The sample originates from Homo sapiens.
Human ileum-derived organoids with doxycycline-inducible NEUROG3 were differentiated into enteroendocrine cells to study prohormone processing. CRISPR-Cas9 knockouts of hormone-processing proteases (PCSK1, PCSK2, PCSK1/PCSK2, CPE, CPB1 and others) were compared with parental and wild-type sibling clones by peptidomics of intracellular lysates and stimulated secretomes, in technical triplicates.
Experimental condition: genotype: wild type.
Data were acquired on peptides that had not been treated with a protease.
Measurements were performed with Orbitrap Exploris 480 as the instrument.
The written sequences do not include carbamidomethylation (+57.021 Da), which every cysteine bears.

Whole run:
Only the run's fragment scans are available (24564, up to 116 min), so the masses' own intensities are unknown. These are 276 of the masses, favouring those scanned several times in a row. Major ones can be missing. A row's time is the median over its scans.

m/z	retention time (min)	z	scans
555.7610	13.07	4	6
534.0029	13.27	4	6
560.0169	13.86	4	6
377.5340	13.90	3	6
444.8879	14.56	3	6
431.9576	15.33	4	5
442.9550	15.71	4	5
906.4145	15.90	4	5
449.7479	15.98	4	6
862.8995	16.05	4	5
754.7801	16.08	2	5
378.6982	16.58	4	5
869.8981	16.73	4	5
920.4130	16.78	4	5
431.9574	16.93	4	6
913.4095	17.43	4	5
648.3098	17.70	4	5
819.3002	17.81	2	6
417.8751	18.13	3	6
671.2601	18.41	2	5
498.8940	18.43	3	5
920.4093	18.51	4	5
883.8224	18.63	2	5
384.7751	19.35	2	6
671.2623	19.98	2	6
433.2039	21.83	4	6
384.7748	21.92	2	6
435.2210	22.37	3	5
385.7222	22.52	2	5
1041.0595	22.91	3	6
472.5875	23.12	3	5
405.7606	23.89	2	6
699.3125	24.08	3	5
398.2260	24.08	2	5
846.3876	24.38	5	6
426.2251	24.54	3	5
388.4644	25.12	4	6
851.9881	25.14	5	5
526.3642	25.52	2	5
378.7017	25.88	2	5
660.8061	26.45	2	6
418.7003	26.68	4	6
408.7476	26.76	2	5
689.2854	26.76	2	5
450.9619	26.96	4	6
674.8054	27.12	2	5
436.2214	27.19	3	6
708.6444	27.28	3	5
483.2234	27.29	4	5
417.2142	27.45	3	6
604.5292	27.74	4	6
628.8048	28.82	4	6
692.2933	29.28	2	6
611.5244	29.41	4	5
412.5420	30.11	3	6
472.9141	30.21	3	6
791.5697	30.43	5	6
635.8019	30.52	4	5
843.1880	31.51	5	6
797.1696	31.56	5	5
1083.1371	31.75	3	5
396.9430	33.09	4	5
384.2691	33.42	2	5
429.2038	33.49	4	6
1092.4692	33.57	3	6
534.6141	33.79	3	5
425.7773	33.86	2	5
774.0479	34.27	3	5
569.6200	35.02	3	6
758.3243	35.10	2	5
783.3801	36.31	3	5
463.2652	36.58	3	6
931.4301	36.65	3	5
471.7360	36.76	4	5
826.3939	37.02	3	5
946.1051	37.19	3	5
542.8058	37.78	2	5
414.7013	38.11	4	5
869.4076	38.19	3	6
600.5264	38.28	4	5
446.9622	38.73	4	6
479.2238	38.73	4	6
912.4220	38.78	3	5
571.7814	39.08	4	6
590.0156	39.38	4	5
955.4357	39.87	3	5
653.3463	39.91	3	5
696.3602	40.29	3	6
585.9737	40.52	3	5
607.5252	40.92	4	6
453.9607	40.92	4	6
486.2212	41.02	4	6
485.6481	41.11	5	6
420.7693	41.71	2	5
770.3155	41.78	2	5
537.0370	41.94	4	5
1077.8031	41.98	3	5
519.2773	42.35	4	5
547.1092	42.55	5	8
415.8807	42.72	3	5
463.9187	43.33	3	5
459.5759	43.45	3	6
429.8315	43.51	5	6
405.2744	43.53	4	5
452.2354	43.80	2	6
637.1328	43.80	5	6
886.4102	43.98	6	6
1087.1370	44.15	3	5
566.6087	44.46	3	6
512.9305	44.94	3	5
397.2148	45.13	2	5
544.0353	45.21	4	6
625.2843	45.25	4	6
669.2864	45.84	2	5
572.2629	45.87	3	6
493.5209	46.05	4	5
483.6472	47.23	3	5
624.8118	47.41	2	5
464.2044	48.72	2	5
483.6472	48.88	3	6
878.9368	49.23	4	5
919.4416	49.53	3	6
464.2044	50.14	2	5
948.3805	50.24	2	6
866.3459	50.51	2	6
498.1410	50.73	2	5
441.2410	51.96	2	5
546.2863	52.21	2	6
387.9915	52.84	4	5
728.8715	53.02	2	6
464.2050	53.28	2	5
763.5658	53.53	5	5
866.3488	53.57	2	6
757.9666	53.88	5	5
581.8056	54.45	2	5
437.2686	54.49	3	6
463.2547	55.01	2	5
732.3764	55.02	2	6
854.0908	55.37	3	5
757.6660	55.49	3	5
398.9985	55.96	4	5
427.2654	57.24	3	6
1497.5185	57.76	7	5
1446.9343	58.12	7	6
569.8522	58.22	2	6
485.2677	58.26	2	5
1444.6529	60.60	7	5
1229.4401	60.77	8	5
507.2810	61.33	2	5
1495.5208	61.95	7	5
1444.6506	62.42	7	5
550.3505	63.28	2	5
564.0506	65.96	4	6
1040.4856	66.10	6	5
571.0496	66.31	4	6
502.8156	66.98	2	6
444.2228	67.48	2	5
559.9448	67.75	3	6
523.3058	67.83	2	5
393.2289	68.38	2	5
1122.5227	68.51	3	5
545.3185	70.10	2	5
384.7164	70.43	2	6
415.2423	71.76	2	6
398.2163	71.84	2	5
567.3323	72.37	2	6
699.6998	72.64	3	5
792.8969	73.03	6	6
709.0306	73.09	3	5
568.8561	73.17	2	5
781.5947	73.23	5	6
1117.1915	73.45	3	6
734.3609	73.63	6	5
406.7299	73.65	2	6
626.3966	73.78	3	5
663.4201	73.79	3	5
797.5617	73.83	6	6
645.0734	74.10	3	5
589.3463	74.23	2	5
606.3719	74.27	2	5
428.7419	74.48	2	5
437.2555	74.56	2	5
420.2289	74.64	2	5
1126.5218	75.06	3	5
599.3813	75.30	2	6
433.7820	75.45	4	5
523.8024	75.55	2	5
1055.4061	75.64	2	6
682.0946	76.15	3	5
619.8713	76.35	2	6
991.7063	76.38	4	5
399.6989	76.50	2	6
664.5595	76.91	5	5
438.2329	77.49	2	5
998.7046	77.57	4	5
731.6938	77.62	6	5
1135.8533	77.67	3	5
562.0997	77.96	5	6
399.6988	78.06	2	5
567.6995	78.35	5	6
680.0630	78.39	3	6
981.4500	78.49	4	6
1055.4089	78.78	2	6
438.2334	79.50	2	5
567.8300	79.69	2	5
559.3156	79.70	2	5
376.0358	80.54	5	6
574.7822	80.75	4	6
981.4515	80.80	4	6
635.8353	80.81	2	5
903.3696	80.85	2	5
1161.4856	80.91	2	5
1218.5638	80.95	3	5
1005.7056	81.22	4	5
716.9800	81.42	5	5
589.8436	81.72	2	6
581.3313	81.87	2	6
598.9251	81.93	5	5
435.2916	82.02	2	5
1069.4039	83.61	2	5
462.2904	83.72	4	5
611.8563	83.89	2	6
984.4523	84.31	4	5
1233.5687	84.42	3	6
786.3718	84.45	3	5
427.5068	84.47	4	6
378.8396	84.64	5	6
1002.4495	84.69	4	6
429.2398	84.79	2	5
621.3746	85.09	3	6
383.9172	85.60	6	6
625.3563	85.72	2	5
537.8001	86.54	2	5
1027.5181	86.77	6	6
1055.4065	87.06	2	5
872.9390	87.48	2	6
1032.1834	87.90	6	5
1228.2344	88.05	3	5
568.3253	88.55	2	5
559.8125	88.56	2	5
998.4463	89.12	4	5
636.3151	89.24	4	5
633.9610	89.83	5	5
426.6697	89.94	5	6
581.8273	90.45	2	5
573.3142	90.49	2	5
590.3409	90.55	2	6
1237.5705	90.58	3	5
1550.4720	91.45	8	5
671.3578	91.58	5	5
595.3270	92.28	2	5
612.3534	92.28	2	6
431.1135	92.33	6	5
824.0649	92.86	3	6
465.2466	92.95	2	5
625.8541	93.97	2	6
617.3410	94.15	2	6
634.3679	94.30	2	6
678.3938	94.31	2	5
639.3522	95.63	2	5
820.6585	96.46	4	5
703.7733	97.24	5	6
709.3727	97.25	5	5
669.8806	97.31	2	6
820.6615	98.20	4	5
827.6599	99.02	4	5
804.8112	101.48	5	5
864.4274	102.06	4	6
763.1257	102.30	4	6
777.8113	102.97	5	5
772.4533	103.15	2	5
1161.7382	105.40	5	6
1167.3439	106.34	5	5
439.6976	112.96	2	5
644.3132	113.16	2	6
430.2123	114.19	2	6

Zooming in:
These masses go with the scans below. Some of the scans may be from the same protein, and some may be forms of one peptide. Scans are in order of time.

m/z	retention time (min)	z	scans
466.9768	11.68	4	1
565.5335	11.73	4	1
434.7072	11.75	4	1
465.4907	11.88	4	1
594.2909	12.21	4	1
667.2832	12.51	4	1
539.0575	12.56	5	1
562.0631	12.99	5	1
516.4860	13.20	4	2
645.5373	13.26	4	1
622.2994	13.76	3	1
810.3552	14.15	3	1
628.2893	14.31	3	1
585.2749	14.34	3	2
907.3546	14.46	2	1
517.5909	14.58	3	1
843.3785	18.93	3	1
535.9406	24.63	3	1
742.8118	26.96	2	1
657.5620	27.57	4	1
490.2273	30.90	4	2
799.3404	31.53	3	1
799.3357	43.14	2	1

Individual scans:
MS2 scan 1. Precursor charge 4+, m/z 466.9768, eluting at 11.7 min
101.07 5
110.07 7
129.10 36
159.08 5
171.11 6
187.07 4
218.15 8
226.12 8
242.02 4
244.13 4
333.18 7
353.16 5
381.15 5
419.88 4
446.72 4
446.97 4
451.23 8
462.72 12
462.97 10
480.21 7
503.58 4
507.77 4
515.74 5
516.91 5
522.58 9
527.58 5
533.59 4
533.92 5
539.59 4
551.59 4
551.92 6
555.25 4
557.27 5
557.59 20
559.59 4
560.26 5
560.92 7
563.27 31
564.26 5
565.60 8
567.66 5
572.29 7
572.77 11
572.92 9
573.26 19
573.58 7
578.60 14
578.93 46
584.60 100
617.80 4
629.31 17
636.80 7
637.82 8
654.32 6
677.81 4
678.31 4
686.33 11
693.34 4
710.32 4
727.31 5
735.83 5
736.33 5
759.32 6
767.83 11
Peptide: LGEGHHRVQENQM[+15.9949]DKA
Estimated confidence: 99%
Other possibilities: nothing close
Source protein: Secretogranin-1 (CHGB, P05060)
Peaks accounted for:
584.60	y15 3+
629.31	b11 2+
462.72	precursor-NH3 4+
686.33	y11 2+
462.97	precursor-NH3 4+ iso1
522.58	y13 3+
218.15	y2
565.60	y14 3+
110.07	H immonium
480.21	y4
333.18	y3
572.29	b10 2+
171.11	b2
654.32	y11-CH4SO 2+
381.15	int. GEGH
101.07	Q immonium
678.31	y11-NH3 2+ iso1
693.34	b12 2+
617.80	y10 2+
507.77	b9 2+
677.81	y11-NH3 2+
503.58	y12 3+
419.88	b11 3+

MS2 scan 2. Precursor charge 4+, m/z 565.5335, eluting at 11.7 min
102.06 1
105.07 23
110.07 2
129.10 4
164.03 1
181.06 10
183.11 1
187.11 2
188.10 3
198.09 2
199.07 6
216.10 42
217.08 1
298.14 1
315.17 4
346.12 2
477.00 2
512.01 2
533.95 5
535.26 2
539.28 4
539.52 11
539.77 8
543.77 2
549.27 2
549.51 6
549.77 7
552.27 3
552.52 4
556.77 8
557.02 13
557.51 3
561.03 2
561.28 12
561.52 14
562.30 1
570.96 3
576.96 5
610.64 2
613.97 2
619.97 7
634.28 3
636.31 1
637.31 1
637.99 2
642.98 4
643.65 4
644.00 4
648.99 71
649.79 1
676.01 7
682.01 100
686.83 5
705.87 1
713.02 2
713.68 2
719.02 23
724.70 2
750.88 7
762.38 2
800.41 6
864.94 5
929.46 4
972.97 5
Peptide: SQVSEEVKTRHSEKSQRED
Estimated confidence: 99%
Other possibilities: nothing close
Source protein: Secretogranin-1 (CHGB, P05060)
Peaks accounted for:
682.01	y17 3+
648.99	y16 3+
216.10	b2
561.52	precursor-NH3 4+ iso1
561.28	precursor-NH3 4+
619.97	y15 3+
750.88	y12 2+
800.41	y13 2+
199.07	b2-NH3
533.95	y13 3+
686.83	y11 2+
864.94	y14 2+
972.97	y16 2+
576.96	y14 3+
315.17	b3
929.46	y15 2+
634.28	y5
188.10	a2
110.07	H immonium
762.38	y6
198.09	b2-H2O
561.03	precursor-H2O 4+
543.77	y18 4+
346.12	int. SEE
187.11	int. VS
724.70	y18 3+
102.06	E immonium
298.14	b3-NH3
636.31	y10 2+

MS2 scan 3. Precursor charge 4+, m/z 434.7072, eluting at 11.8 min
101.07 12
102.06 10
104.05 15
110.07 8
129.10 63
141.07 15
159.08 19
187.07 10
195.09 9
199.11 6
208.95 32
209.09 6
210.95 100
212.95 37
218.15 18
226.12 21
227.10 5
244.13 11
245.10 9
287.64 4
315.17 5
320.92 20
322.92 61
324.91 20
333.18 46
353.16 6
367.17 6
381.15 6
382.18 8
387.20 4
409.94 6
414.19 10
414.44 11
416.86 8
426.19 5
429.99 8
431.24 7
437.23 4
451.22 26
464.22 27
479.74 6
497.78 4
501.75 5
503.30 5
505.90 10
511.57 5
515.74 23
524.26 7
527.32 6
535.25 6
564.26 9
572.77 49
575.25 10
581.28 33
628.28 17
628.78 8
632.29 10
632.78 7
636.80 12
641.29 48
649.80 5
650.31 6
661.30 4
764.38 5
Peptide: GEGHHRVQENQMDKA
Estimated confidence: 99%
Other possibilities: nothing close
Source protein: Secretogranin-1 (CHGB, P05060)
Peaks accounted for:
572.77	b10 2+
333.18	y3
464.22	y4
451.22	b8 2+
515.74	b9 2+
159.08	a2
218.15	y2
628.28	b11-NH3 2+
104.05	M immonium
101.07	Q immonium
636.80	b11 2+
102.06	E immonium
575.25	y5-NH3
187.07	b2
564.26	b10-NH3 2+
382.18	b10 3+
110.07	H immonium
381.15	b4
353.16	a4
315.17	y3-H2O
387.20	b7 2+
287.64	y5-H2O 2+

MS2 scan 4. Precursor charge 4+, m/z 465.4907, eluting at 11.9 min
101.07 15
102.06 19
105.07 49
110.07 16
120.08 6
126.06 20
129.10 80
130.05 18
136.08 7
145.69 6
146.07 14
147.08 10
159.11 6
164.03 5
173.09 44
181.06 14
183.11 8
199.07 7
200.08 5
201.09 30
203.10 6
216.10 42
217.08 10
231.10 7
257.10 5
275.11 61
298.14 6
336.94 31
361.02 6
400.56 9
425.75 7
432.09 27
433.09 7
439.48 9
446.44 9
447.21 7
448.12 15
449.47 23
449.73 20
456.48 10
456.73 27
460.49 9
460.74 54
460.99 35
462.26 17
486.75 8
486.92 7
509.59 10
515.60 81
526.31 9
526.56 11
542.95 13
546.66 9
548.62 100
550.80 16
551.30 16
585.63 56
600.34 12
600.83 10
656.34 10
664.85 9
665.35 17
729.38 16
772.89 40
Against scan 2, this peptide measures about 400.17 Da lighter. Shared peaks include scan 2's b2. Shifted by that mass, divided by the ion's charge: scan 2's y11 2+ to 486.75 (y8 2+ here), y12 2+ to 550.80 (y9 2+ here), y13 2+ to 600.34 (y10 2+ here), y13 3+ to 400.56 (y10 3+ here), y14 2+ to 664.85 (y11 2+ here).
Peptide: SQVSEEVKTRHSEKSQ
Estimated confidence: 99%
Other possibilities: nothing close
Source protein: Secretogranin-1 (CHGB, P05060)
Peaks accounted for:
548.62	y14 3+
515.60	y13 3+
173.09	y3-NH3 2+
216.10	b2
772.89	y13 2+
460.99	precursor-H2O 4+
102.06	E immonium
130.05	y1-NH3
729.38	y12 2+
551.30	y9 2+ iso1
110.07	H immonium
550.80	y9 2+
101.07	Q immonium
600.34	y10 2+
656.34	y11-NH3 2+
147.08	y1
217.08	y2-NH3
664.85	y11 2+
400.56	y10 3+
486.75	y8 2+
199.07	b2-NH3
298.14	b3-NH3

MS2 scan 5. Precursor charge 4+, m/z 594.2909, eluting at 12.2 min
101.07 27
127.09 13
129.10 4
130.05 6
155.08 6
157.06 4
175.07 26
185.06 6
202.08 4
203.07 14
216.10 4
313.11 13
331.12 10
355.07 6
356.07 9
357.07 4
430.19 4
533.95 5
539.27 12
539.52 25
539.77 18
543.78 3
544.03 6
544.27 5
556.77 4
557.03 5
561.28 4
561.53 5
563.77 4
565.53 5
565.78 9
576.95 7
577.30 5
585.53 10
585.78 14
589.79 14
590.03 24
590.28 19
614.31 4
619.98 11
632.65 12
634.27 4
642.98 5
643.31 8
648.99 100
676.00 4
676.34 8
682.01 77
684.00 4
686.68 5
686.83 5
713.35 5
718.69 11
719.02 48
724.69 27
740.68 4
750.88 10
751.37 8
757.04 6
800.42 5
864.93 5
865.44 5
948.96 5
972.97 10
Relative to scan 2, the neutral mass is about 115.03 Da heavier. The peaks in common include that scan's y14 2+, y14 3+, y15 3+, y16 2+, y16 3+, y17 3+, y18 3+ and y18 4+. Moved by the same mass: scan 2's b2 to 331.12 (b3 here), b3 to 430.19 (b4 here).
Peptide: DSQVSEEVKTRHSEKSQRED
Estimated confidence: 90%
Other possibilities: nothing close
Source protein: Secretogranin-1 (CHGB, P05060)
Peaks accounted for:
648.99	y16 3+
682.01	y17 3+
101.07	Q immonium
724.69	y18 3+
175.07	a2
590.03	precursor-NH3 4+
590.28	precursor-NH3 4+ iso1
589.79	precursor-H2O 4+
203.07	b2
313.11	b3-H2O
619.98	y15 3+
972.97	y16 2+
331.12	b3
750.88	y12 2+
565.78	y19 4+ iso1
576.95	y14 3+
544.03	y18 4+ iso1
185.06	b2-H2O
864.93	y14 2+
533.95	y13 3+
800.42	y13 2+
686.83	y11 2+
565.53	y19 4+
430.19	b4
216.10	int. SQ
543.78	y18 4+

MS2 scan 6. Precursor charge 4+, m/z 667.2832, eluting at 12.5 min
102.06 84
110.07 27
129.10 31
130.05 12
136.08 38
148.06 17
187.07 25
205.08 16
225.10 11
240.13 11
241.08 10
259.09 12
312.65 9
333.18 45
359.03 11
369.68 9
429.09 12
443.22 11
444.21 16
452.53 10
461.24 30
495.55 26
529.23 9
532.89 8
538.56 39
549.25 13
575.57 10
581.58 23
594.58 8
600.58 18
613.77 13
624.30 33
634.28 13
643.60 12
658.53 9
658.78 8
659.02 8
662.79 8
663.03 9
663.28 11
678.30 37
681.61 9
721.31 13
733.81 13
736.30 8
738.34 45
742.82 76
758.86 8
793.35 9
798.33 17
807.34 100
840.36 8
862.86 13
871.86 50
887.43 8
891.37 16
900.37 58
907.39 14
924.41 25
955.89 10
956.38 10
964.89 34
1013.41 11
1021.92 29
Peptide: HSEKSQREDEEEEEGENYQKGE
Estimated confidence: 99%
Other possibilities: nothing close
Source protein: Secretogranin-1 (CHGB, P05060)
Peaks accounted for:
807.34	b13 2+
102.06	E immonium
742.82	b12 2+
900.37	b15 2+
871.86	b14 2+
738.34	y6
333.18	y3
538.56	b13 3+
136.08	Y immonium
678.30	b11 2+
964.89	b16 2+
624.30	y5
461.24	y4
1021.92	b17 2+
110.07	H immonium
495.55	b12 3+
187.07	y2-H2O
924.41	y8
581.58	b14 3+
600.58	b15 3+
148.06	y1
798.33	b13-H2O 2+
444.21	y4-NH3
891.37	b15-H2O 2+
205.08	y2
907.39	y8-NH3
733.81	b12-H2O 2+
721.31	y6-NH3
549.25	b9 2+
613.77	b10 2+
862.86	b14-H2O 2+
130.05	y1-H2O
259.09	int. EE
643.60	b16 3+
1013.41	b17-NH3 2+
663.28	precursor-NH3 4+ iso1
225.10	b2
955.89	b16-H2O 2+
241.08	int. EE-H2O
956.38	b16-NH3 2+
452.53	b11 3+
369.68	y6 2+
312.65	y5 2+
681.61	b17 3+
663.03	precursor-NH3 4+
840.36	b21 3+
662.79	precursor-H2O 4+

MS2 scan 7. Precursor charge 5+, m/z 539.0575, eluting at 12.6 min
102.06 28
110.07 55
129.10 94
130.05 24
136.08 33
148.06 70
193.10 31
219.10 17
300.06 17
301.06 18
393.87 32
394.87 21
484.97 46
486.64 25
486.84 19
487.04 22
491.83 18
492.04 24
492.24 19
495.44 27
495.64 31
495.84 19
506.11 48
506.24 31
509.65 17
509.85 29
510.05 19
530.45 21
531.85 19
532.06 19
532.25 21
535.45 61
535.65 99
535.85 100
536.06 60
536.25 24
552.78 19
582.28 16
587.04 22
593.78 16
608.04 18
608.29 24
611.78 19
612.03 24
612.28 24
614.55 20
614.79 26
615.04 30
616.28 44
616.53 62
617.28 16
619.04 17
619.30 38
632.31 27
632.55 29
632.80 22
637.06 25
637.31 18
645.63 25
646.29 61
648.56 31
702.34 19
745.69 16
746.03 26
Peptide: TKENREEARFQDKQYSSHHTAE
Estimated confidence: 60%
Other possibilities: nothing close
Source protein: Secretogranin-1 (CHGB, P05060), if the peptide is right
Peaks accounted for:
535.85	precursor-NH3 5+ iso1
535.65	precursor-NH3 5+
148.06	y1
535.45	precursor-H2O 5+
536.06	precursor-NH3 5+ iso2
110.07	H immonium
136.08	Y immonium
102.06	E immonium
746.03	b18 3+ iso1
130.05	y1-H2O
536.25	precursor-NH3 5+ iso3
219.10	y2
745.69	b18 3+

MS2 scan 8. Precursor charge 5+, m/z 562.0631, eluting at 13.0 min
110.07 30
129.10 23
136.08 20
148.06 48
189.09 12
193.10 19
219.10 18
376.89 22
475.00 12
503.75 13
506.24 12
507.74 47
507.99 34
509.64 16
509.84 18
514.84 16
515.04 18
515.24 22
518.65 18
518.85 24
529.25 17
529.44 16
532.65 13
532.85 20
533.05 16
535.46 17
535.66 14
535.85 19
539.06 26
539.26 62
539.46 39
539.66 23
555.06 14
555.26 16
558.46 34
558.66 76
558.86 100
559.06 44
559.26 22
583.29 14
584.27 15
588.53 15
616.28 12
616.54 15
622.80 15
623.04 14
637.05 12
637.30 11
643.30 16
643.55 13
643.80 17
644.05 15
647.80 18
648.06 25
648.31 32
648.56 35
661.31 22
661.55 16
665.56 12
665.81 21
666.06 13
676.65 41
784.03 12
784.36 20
Peptide: DTKENREEARFQDKQYSSHHTAE
Estimated confidence: 60%
Other possibilities: nothing close
Source protein: Secretogranin-1 (CHGB, P05060), if the peptide is right
Peaks accounted for:
558.86	precursor-NH3 5+ iso1
558.66	precursor-NH3 5+
539.26	y22 5+ iso1
148.06	y1
559.06	precursor-NH3 5+ iso2
539.46	y22 5+ iso2
558.46	precursor-H2O 5+
110.07	H immonium
539.06	y22 5+
518.85	y21 5+
539.66	y22 5+ iso3
559.26	precursor-NH3 5+ iso3
136.08	Y immonium
784.36	b19 3+ iso1
219.10	y2
583.29	b14 3+
189.09	a2
784.03	b19 3+

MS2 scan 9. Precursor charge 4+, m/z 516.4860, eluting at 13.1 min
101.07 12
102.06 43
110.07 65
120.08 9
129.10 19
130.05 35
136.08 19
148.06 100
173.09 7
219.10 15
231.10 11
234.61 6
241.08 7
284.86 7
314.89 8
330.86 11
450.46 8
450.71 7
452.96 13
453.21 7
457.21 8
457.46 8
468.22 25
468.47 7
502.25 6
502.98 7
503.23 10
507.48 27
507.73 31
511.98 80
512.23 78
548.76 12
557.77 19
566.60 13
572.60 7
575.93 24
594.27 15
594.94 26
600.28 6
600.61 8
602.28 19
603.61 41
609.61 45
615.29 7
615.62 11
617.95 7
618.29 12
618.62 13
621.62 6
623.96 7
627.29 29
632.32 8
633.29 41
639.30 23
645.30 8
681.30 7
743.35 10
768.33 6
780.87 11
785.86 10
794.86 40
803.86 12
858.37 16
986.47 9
Peptide: EEARFQDKQYSSHHTAE
Estimated confidence: 99%
Other possibilities: nothing close
Source protein: Secretogranin-1 (CHGB, P05060)
Peaks accounted for:
148.06	y1
511.98	precursor-H2O 4+
512.23	precursor-NH3 4+
110.07	H immonium
102.06	a1
794.86	b13-H2O 2+
130.05	y1-H2O
468.22	b4-H2O
639.30	b16 3+
136.08	Y immonium
602.28	y15 3+
557.77	b9-H2O 2+
858.37	b7-H2O
219.10	y2
803.86	b13 2+
101.07	Q immonium
231.10	a2
615.62	b15 3+
743.35	b6-H2O
986.47	b8-H2O
120.08	F immonium
645.30	y16 3+
457.21	y4
681.30	y6
241.08	b2-H2O
615.29	b5-H2O
173.09	int. TA
234.61	b4-H2O 2+
768.33	y7

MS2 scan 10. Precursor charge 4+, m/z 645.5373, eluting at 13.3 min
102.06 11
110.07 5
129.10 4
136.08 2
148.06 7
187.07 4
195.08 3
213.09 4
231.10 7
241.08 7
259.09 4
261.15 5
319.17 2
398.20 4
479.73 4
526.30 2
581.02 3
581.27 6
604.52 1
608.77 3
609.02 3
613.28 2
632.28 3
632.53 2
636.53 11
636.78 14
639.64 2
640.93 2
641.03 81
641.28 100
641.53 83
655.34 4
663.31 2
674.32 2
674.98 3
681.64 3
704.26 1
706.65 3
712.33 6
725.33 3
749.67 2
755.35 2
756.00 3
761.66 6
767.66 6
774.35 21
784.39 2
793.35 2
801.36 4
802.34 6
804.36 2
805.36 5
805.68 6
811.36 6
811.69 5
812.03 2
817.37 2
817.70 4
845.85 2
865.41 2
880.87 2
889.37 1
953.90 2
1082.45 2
Peptide: EEGENYQKGERGEDSSEEKHLE
Estimated confidence: 99%
Other possibilities: nothing close
Source protein: Secretogranin-1 (CHGB, P05060)
Peaks accounted for:
641.28	precursor-NH3 4+
641.53	precursor-NH3 4+ iso1
641.03	precursor-H2O 4+
774.35	y20 3+
102.06	a1
231.10	a2
241.08	b2-H2O
148.06	y1
712.33	y18 3+
802.34	b14-H2O 2+
581.27	y20 4+ iso1
811.36	b21 3+
261.15	y2
110.07	H immonium
479.73	y8 2+
817.70	y21 3+ iso1
187.07	int. EG
398.20	y3
655.34	y5
259.09	b2
801.36	y14 2+
581.02	y20 4+
674.32	y17 3+
755.35	y19 3+
784.39	y6
319.17	y5-H2O 2+
865.41	y15 2+
817.37	y21 3+
526.30	y4
845.85	b15-H2O 2+
136.08	Y immonium
1082.45	b19-H2O 2+
953.90	b17-H2O 2+
613.28	y21 4+
704.26	b6-H2O
889.37	b16-H2O 2+

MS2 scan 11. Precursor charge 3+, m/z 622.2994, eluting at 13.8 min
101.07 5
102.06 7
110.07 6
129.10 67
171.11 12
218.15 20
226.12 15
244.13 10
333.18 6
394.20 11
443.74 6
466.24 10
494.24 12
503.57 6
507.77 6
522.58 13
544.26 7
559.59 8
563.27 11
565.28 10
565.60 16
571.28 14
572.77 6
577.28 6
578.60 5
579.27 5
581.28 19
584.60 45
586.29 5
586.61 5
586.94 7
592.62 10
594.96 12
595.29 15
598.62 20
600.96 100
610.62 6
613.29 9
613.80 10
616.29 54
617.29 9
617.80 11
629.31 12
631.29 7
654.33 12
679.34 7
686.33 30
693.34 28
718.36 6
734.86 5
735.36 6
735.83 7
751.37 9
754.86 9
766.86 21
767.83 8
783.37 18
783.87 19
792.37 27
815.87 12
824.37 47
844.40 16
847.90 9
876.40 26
The same neutral mass as scan 1, at another charge, but 2 min later. Recurring here: that scan's b11 2+, b12 2+, y2, y3, y10 2+, y11 2+, y13 3+ and y15 3+.
Peptide: LGEGHHRVQENQM[+15.9949]DKA
Estimated confidence: 99%
Other possibilities: nothing close
Source protein: Secretogranin-1 (CHGB, P05060)
Peaks accounted for:
600.96	precursor-CH4SO 3+
616.29	precursor-H2O 3+
824.37	b14 2+
584.60	y15 3+
686.33	y11 2+
693.34	b12 2+
876.40	y15 2+
766.86	b13 2+
218.15	y2
783.87	y13 2+ iso1
783.37	y13 2+
844.40	y15-CH4SO 2+
522.58	y13 3+
494.24	b5
171.11	b2
629.31	b11 2+
394.20	b7 2+
617.80	y10 2+
466.24	a5
847.90	y14 2+
751.37	y13-CH4SO 2+
754.86	y12 2+
613.29	b6-H2O
102.06	E immonium
631.29	b6
110.07	H immonium
507.77	b9 2+
443.74	b8 2+
333.18	y3
101.07	Q immonium

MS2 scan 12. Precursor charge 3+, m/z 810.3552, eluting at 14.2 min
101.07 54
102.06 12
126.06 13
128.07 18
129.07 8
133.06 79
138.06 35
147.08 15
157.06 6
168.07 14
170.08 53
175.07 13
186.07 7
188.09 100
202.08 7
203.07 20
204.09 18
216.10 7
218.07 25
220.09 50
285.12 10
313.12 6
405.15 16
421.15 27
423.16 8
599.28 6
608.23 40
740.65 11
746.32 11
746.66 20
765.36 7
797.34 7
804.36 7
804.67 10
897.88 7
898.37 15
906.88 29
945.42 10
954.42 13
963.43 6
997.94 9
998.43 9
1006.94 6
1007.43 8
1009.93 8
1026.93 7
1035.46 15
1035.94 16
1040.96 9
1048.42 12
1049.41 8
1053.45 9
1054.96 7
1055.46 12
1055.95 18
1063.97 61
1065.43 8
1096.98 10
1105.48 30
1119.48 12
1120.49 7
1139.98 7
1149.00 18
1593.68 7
Peptide: SSQGGSLPSEEKGHPQEESEESN
Estimated confidence: 90%
Other possibilities: nothing close
Source protein: Secretogranin-1 (CHGB, P05060)
Peaks accounted for:
133.06	y1
1063.97	y20 2+
101.07	Q immonium
220.09	y2
1105.48	b21 2+
906.88	y16 2+
203.07	y2-NH3
1055.95	y20-NH3 2+ iso1
1149.00	b22 2+
898.37	y16-NH3 2+
1035.46	y19 2+
147.08	a2
175.07	b2
954.42	y17-H2O 2+
1055.46	y20-NH3 2+
1119.48	y21-NH3 2+
102.06	E immonium
1048.42	y9
804.67	precursor-NH3 3+
1096.98	b21-NH3 2+
285.12	b3-H2O
997.94	y18-H2O 2+
1040.96	b20 2+
998.43	y18-NH3 2+
202.08	y2-H2O
1139.98	b22-H2O 2+
804.36	precursor-H2O 3+
897.88	y16-H2O 2+
1026.93	y19-NH3 2+
1054.96	y20-H2O 2+
216.10	int. SQ
963.43	y17 2+
1006.94	y18 2+
599.28	b7-H2O
157.06	b2-H2O

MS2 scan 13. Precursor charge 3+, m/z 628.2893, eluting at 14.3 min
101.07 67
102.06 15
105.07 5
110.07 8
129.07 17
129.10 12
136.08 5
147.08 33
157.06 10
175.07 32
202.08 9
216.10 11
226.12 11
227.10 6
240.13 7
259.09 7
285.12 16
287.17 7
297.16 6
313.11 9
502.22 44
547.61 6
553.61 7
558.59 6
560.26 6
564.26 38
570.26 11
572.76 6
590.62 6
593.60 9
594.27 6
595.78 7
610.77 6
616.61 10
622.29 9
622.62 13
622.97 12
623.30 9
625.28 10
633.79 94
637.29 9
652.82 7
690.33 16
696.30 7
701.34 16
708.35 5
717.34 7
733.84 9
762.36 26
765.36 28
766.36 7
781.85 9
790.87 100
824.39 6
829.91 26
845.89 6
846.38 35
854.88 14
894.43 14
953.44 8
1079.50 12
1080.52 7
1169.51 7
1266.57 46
Against scan 12, the neutral mass is about 546.20 Da lighter. Shared peaks include that scan's b2. Shifted by that mass, divided by the ion's charge: scan 12's y9 to 502.22 (y4 here), y16 2+ to 633.79 (y11 2+ here), y17 2+ to 690.33 (y12 2+ here), y18 2+ to 733.84 (y13 2+ here), y19 2+ to 762.36 (y14 2+ here).
Peptide: SSQGGSLPSEEKGHPQEE
Estimated confidence: 99%
Other possibilities: nothing close
Source protein: Secretogranin-1 (CHGB, P05060)
Peaks accounted for:
790.87	y15 2+
633.79	y11 2+
101.07	Q immonium
1266.57	y11
502.22	y4
846.38	y16-NH3 2+
147.08	a2
175.07	b2
762.36	y14 2+
285.12	b3-H2O
690.33	y12 2+
102.06	E immonium
622.62	precursor-NH3 3+
226.12	int. PQ
570.26	y16 3+
216.10	int. SQ
625.28	y11-NH3 2+
157.06	b2-H2O
733.84	y13 2+
622.29	precursor-H2O 3+
781.85	y15-H2O 2+
202.08	int. GGS
110.07	H immonium
953.44	y8
696.30	y6
1169.51	y10
259.09	y2-H2O
824.39	y7
845.89	y16-H2O 2+

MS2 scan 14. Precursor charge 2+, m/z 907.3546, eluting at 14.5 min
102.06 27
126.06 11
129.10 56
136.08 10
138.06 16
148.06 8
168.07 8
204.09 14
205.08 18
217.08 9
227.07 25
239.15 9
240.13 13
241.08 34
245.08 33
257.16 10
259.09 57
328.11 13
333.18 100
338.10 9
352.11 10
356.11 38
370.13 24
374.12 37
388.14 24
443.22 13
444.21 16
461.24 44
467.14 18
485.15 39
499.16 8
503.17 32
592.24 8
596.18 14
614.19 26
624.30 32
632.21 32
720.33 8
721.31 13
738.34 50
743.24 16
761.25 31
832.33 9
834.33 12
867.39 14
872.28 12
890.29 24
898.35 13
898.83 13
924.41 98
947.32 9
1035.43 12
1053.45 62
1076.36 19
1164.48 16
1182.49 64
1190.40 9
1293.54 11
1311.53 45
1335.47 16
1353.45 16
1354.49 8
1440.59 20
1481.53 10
Compared with scan 6, the neutral mass is about 852.41 Da lighter. Shared peaks include that scan's y1, y2, y3, y4, y5, y6 and y8.
Peptide: EDEEEEEGENYQKGE
Estimated confidence: 99%
Other possibilities: nothing close
Source protein: Secretogranin-1 (CHGB, P05060)
Peaks accounted for:
333.18	y3
924.41	y8
1182.49	y10
1053.45	y9
259.09	int. EE
738.34	y6
1311.53	y11
461.24	y4
485.15	b4-H2O
356.11	b3-H2O
374.12	b3
241.08	int. EE-H2O
245.08	b2
624.30	y5
632.21	b5
503.17	b4
761.25	b6
102.06	a1
614.19	b5-H2O
227.07	b2-H2O
890.29	b7
388.14	int. EEE
370.13	int. EEE-H2O
1440.59	y12
1076.36	b9
205.08	y2
1353.45	b11
1335.47	b11-H2O
743.24	b6-H2O
1164.48	y10-H2O
444.21	y4-NH3
867.39	y7
721.31	y6-NH3
443.22	y4-H2O
898.35	precursor-H2O 2+
898.83	precursor-NH3 2+
1035.43	y9-H2O
872.28	b7-H2O
834.33	y14-NH3 2+
1293.54	y11-H2O
1481.53	b12
136.08	Y immonium
257.16	int. QK
217.08	a2
1190.40	b10
947.32	b8
720.33	y6-H2O
148.06	y1

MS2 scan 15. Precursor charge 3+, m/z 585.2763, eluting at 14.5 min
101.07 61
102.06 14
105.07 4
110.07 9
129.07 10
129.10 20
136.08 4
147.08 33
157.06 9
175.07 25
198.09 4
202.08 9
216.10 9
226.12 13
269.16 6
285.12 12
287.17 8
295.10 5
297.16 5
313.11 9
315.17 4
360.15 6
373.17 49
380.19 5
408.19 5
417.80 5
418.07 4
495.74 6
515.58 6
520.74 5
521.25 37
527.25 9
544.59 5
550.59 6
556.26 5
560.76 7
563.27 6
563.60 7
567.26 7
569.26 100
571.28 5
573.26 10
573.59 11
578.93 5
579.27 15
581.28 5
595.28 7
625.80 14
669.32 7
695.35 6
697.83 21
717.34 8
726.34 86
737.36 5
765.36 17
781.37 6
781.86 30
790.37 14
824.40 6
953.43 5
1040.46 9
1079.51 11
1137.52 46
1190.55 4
Compared with scan 13, this peptide measures about 129.04 Da lighter. The peaks in common include that scan's b2. Moved by the same mass: that scan's y4 to 373.17 (y3 here), y6 to 567.26 (y5 here), y7 to 695.35 (y6 here), y8 to 824.40 (y7 here), y10 to 1040.46 (y9 here).
Peptide: SSQGGSLPSEEKGHPQE
Estimated confidence: 99%
Other possibilities: nothing close
Source protein: Secretogranin-1 (CHGB, P05060)
Peaks accounted for:
569.26	y10 2+
726.34	y14 2+
101.07	Q immonium
373.17	y3
1137.52	y10
147.08	a2
781.86	y15-NH3 2+
175.07	b2
697.83	y13 2+
579.27	precursor-H2O 3+
102.06	E immonium
790.37	y15 2+
625.80	y11 2+
226.12	int. PQ
285.12	b3-H2O
527.25	y15 3+
202.08	int. GGS
216.10	int. SQ
1040.46	y9
157.06	b2-H2O
110.07	H immonium
717.34	y14-H2O 2+
669.32	y12 2+
567.26	y5
781.37	y15-H2O 2+
360.15	b4
824.40	y7
695.35	y6
520.74	y9 2+
556.26	y16 3+
953.43	y8
297.16	int. EKG-H2O
198.09	int. SQ-H2O
315.17	int. EKG

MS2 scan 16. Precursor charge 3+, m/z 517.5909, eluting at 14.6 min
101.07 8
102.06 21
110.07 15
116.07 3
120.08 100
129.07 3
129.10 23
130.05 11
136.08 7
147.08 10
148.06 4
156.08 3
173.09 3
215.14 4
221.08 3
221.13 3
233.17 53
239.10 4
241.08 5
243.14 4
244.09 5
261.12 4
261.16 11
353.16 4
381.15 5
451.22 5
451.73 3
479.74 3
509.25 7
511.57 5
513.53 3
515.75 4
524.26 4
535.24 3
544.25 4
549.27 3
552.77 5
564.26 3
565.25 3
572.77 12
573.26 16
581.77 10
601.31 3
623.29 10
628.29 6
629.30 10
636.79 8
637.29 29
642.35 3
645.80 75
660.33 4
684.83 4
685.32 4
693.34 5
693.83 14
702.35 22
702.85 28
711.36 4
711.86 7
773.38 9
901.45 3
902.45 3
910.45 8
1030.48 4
Peptide: FLGEGHHRVQENQ
Estimated confidence: 99%
Other possibilities: nothing close
Source protein: Secretogranin-1 (CHGB, P05060)
Peaks accounted for:
120.08	F immonium
645.80	y11 2+
233.17	a2
637.29	y11-NH3 2+
702.85	b12 2+
702.35	y12 2+
102.06	E immonium
110.07	H immonium
693.83	b12-H2O 2+
261.16	b2
130.05	y1-NH3
147.08	y1
623.29	b6-H2O
636.79	y11-H2O 2+
101.07	Q immonium
910.45	y7
552.77	y9 2+
381.15	int. GEGH
511.57	precursor-H2O 3+
693.34	y12-H2O 2+
244.09	y2-NH3
515.75	y8-NH3 2+
524.26	y8 2+
544.25	y9-NH3 2+
261.12	y2
1030.48	y8-NH3
129.07	y1-H2O

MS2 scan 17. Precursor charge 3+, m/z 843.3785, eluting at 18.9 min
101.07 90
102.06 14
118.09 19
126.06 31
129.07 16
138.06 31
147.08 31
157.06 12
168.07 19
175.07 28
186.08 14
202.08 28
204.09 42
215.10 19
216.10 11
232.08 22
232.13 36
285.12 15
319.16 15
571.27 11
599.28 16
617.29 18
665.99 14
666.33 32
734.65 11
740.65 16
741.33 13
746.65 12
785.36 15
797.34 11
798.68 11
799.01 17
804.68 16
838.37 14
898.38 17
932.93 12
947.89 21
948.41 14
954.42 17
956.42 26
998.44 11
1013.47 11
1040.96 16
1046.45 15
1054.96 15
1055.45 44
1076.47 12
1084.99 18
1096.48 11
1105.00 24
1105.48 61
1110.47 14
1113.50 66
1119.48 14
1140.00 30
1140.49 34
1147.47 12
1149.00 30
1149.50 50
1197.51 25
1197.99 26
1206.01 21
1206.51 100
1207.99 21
Compared with scan 12, the neutral mass is about 99.07 Da heavier. The peaks in common include that scan's b2, b20 2+, b21 2+ and b22 2+. Moved by the same mass, divided by the ion's charge: scan 12's y1 to 232.13 (y2 here), y2 to 319.16 (y3 here), y9 to 1147.47 (y10 here), y16 2+ to 956.42 (y17 2+ here), y19 2+ to 1084.99 (y20 2+ here).
Peptide: SSQGGSLPSEEKGHPQEESEESNV
Estimated confidence: 90%
Other possibilities: nothing close
Source protein: Secretogranin-1 (CHGB, P05060)
Peaks accounted for:
101.07	Q immonium
1113.50	y21 2+
1105.48	b21 2+
1149.50	b22 2+ iso1
232.13	y2
1140.49	b22-NH3 2+
147.08	a2
1149.00	b22 2+
1140.00	b22-H2O 2+
202.08	int. SN
175.07	b2
956.42	y17 2+
1197.51	b23-NH3 2+
1105.00	y21-NH3 2+
947.89	y17-NH3 2+
1206.01	b23 2+
118.09	y1
215.10	y2-NH3
1084.99	y20 2+
617.29	b7
599.28	b7-H2O
1040.96	b20 2+
285.12	b3-H2O
319.16	y3
785.36	y22 3+
102.06	E immonium
1076.47	y20-NH3 2+
157.06	b2-H2O
1147.47	y10
932.93	b18 2+
571.27	int. PSEEK
216.10	int. SQ
1096.48	b21-H2O 2+

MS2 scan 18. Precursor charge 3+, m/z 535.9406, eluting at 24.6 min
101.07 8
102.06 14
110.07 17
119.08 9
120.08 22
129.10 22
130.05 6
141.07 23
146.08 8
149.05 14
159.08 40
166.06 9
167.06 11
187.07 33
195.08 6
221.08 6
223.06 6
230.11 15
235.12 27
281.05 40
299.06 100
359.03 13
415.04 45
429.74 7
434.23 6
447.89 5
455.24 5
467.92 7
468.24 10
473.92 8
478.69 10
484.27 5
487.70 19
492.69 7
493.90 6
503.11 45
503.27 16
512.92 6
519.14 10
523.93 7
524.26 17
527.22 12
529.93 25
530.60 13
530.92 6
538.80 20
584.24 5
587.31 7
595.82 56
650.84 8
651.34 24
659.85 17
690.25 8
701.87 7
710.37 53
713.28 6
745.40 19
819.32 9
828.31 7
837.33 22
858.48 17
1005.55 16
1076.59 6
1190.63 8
Peptide: GETQNAFLNERKQA
Estimated confidence: 99%
Other possibilities: nothing close
Source protein: Secretogranin-1 (CHGB, P05060)
Peaks accounted for:
595.82	y10 2+
710.37	y12 2+
159.08	a2
187.07	b2
529.93	precursor-H2O 3+
651.34	y11-NH3 2+
120.08	F immonium
538.80	y9 2+
745.40	y6
659.85	y11 2+
858.48	y7
1005.55	y8
503.27	y8 2+
102.06	E immonium
473.92	y12 3+
101.07	Q immonium
650.84	y11-H2O 2+
1190.63	y10
587.31	y10-NH3 2+
429.74	y7 2+
1076.59	y9

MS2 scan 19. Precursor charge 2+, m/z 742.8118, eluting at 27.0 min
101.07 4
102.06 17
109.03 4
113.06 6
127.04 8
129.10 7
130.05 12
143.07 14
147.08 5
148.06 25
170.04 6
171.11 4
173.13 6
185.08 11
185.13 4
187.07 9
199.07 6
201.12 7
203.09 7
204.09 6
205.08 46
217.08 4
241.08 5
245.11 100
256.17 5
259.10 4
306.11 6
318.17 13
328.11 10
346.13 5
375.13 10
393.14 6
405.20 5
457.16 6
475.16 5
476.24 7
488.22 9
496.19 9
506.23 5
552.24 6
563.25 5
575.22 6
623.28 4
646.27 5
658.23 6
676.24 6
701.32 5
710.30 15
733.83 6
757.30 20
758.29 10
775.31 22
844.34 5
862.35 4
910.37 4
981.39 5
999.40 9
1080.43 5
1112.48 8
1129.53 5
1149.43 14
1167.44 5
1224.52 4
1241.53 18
Peptide: ESEESNVSM[+15.9949]ASLGE
Estimated confidence: 99%
Other possibilities: nothing close
Source protein: Secretogranin-1 (CHGB, P05060)
Peaks accounted for:
205.08	y2
148.06	y1
775.31	b7
757.30	b7-H2O
102.06	a1
710.30	y7
1149.43	b11-H2O
318.17	y3
130.05	y1-H2O
758.29	b7-NH3
328.11	b3-H2O
187.07	y2-H2O
476.24	y5
201.12	int. SL
306.11	int. SM[+15.9949]A
393.14	int. SM[+15.9949]AS
457.16	b4-H2O
658.23	b6-H2O
676.24	b6
173.13	int. SL-CO
199.07	b2-H2O
1080.43	b10
405.20	y4
475.16	b4
1167.44	b11
346.13	b3
241.08	int. EE-H2O
844.34	b8-H2O
217.08	b2
259.10	int. EE
862.35	b8
171.11	int. LG
623.28	y6

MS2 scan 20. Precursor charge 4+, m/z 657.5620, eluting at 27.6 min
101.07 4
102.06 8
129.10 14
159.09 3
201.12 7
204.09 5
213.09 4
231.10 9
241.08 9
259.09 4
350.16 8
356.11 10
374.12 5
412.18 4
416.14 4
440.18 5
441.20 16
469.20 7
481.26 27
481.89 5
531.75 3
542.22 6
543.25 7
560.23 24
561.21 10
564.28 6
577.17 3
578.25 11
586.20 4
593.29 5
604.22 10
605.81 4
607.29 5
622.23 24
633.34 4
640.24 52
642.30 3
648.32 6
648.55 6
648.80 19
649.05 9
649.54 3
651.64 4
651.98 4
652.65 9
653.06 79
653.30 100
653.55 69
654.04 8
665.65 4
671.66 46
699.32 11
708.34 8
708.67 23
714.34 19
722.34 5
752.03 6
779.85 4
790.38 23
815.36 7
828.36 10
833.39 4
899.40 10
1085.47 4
Peptide: EEDIQGPTKADTEKWAEGGGHSRE
Estimated confidence: 99%
Other possibilities: nothing close
Source protein: Secretogranin-1 (CHGB, P05060)
Peaks accounted for:
653.30	precursor-NH3 4+
653.06	precursor-H2O 4+
653.55	precursor-NH3 4+ iso1
671.66	y19 3+
790.38	y22 3+
714.34	y20 3+
441.20	y9-H2O 2+
699.32	y7
356.11	b3-H2O
899.40	y9
828.36	y8
231.10	a2
652.65	y18 3+
241.08	b2-H2O
102.06	a1
350.16	y7 2+
815.36	y15 2+
543.25	y10 2+
469.20	b4-H2O
752.03	y21 3+
564.28	y21 4+
607.29	y11 2+
722.34	y13 2+
374.12	b3
481.89	y13 3+
1085.47	y10
259.09	b2
833.39	y23 3+
101.07	Q immonium
779.85	y14 2+
642.30	y6
159.09	W immonium

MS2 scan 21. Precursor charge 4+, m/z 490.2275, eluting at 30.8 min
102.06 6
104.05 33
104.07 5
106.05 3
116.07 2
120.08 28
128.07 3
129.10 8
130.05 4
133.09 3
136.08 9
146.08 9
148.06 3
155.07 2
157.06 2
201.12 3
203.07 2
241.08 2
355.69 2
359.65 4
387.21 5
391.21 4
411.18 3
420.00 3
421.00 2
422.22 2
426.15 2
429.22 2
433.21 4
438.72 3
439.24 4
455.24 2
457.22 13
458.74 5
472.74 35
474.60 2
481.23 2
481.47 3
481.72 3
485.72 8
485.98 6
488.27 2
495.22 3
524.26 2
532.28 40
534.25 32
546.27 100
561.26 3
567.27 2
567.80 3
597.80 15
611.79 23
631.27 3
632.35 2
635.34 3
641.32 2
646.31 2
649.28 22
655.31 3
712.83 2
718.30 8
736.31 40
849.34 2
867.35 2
Peptide: GRGGEPRAYFMSDTREE
Estimated confidence: 99%
Other possibilities: nothing close
Source protein: Secretogranin-1 (CHGB, P05060)
Peaks accounted for:
546.27	b10 2+
736.31	y6
472.74	b9 2+
104.05	M immonium
534.25	y4
120.08	F immonium
611.79	b11 2+
649.28	y5
457.22	b5
136.08	Y immonium
718.30	y6-H2O
485.72	precursor-H2O 4+
102.06	E immonium
485.98	precursor-NH3 4+
130.05	y1-H2O
391.21	b8 2+
433.21	y3
359.65	y6-H2O 2+
655.31	b12 2+
148.06	y1
631.27	y5-H2O
867.35	y7
712.83	b13 2+
646.31	b12-H2O 2+
355.69	b7 2+
488.27	int. PRAY
203.07	int. SD
429.22	a5
849.34	y7-H2O

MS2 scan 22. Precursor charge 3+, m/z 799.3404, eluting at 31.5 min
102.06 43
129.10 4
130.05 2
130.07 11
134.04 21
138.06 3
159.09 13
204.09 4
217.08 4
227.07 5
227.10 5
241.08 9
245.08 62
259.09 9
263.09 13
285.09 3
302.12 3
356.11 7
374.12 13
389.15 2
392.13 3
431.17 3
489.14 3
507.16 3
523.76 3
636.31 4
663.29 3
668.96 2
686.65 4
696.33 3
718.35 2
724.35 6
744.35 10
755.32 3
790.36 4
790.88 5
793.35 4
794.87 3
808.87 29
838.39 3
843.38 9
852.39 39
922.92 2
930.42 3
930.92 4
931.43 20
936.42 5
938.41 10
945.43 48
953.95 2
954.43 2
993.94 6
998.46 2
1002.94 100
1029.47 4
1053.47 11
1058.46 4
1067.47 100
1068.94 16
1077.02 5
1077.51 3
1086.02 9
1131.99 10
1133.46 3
Peptide: GSEEYRAPRPQSEESWDEED
Estimated confidence: 99%
Other possibilities: nothing close
Source protein: Secretogranin-1 (CHGB, P05060)
Peaks accounted for:
1067.47	b18 2+
1002.94	b17 2+
245.08	y2-H2O
945.43	b16 2+
102.06	E immonium
852.39	b15 2+
808.87	b14 2+
134.04	y1
263.09	y2
159.09	W immonium
374.12	y3-H2O
744.35	b13 2+
1131.99	b19 2+
259.09	int. EE
241.08	int. EE-H2O
843.38	b15-H2O 2+
993.94	b17-H2O 2+
936.42	b16-H2O 2+
1058.46	b18-H2O 2+
217.08	int. SE
636.31	b11 2+
1029.47	b9-NH3
793.35	b7
392.13	y3
489.14	y4-H2O
523.76	b9 2+
507.16	y4
389.15	int. SWD

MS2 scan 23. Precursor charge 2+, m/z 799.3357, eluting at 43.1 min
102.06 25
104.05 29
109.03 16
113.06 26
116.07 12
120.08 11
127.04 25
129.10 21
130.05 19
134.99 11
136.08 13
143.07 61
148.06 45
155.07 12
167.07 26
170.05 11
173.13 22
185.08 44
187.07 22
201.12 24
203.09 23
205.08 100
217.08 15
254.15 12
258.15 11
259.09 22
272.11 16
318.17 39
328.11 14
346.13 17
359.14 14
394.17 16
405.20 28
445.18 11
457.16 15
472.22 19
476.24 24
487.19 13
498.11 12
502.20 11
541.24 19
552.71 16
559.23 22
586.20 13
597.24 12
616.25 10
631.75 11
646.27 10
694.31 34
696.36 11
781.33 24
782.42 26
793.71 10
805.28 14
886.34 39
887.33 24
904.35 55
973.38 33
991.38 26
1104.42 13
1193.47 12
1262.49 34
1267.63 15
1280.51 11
Compared with scan 19, this peptide measures about 113.05 Da heavier. The peaks in common include scan 19's y1, y2, y3, y4 and y5. Moved by the same mass: scan 19's b10 to 1193.47 (b11 here), b11 to 1280.51 (b12 here).
Peptide: EESEESNVSMASLGE
Estimated confidence: 99%
Other possibilities: nothing close
Source protein: Secretogranin-1 (CHGB, P05060)
Peaks accounted for:
205.08	y2
904.35	b8
148.06	y1
318.17	y3
886.34	b8-H2O
1262.49	b12-H2O
694.31	y7
973.38	b9-H2O
104.05	M immonium
405.20	y4
991.38	b9
102.06	a1
887.33	b8-NH3
476.24	y5
201.12	int. SL
259.09	b2
173.13	int. SL-CO
187.07	y2-H2O
130.05	y1-H2O
346.13	b3
217.08	int. ES
457.16	b4-H2O
328.11	b3-H2O
805.28	b7
586.20	b5-H2O
1104.42	b10-H2O
1193.47	b11
258.15	int. SLG
1280.51	b12

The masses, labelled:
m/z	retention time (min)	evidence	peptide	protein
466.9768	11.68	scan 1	LGEGHHRVQENQM[+15.9949]DKA	CHGB
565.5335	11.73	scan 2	SQVSEEVKTRHSEKSQRED	CHGB
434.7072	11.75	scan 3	GEGHHRVQENQMDKA	CHGB
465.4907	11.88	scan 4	SQVSEEVKTRHSEKSQ	CHGB
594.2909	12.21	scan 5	DSQVSEEVKTRHSEKSQRED	CHGB
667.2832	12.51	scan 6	HSEKSQREDEEEEEGENYQKGE	CHGB
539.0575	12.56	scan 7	TKENREEARFQDKQYSSHHTAE (uncertain)	CHGB, if the peptide is right
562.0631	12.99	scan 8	DTKENREEARFQDKQYSSHHTAE (uncertain)	CHGB, if the peptide is right
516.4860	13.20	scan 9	EEARFQDKQYSSHHTAE	CHGB
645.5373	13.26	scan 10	EEGENYQKGERGEDSSEEKHLE	CHGB
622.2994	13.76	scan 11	LGEGHHRVQENQM[+15.9949]DKA	CHGB
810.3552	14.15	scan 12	SSQGGSLPSEEKGHPQEESEESN	CHGB
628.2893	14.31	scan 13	SSQGGSLPSEEKGHPQEE	CHGB
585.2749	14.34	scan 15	SSQGGSLPSEEKGHPQE	CHGB
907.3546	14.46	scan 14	EDEEEEEGENYQKGE	CHGB
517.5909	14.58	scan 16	FLGEGHHRVQENQ	CHGB
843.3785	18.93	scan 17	SSQGGSLPSEEKGHPQEESEESNV	CHGB
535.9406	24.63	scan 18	GETQNAFLNERKQA	CHGB
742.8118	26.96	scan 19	ESEESNVSM[+15.9949]ASLGE	CHGB
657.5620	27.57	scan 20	EEDIQGPTKADTEKWAEGGGHSRE	CHGB
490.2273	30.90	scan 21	GRGGEPRAYFMSDTREE	CHGB
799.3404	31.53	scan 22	GSEEYRAPRPQSEESWDEED	CHGB
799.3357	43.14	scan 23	EESEESNVSMASLGE	CHGB

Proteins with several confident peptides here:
- Scans 1, 2, 3, 4, 5, 6, 9, 10, 11, 12, 13, 14, 15, 16, 17, 18, 19, 20, 21, 22 and 23: 20 peptides of Secretogranin-1 (CHGB, P05060). These scans cover residues 109-132, 145-189, 192-205, 293-323, 366-385, 421-437, 440-456 and 497-513 of its 677 residues. Scans 7 and 8 may belong here too.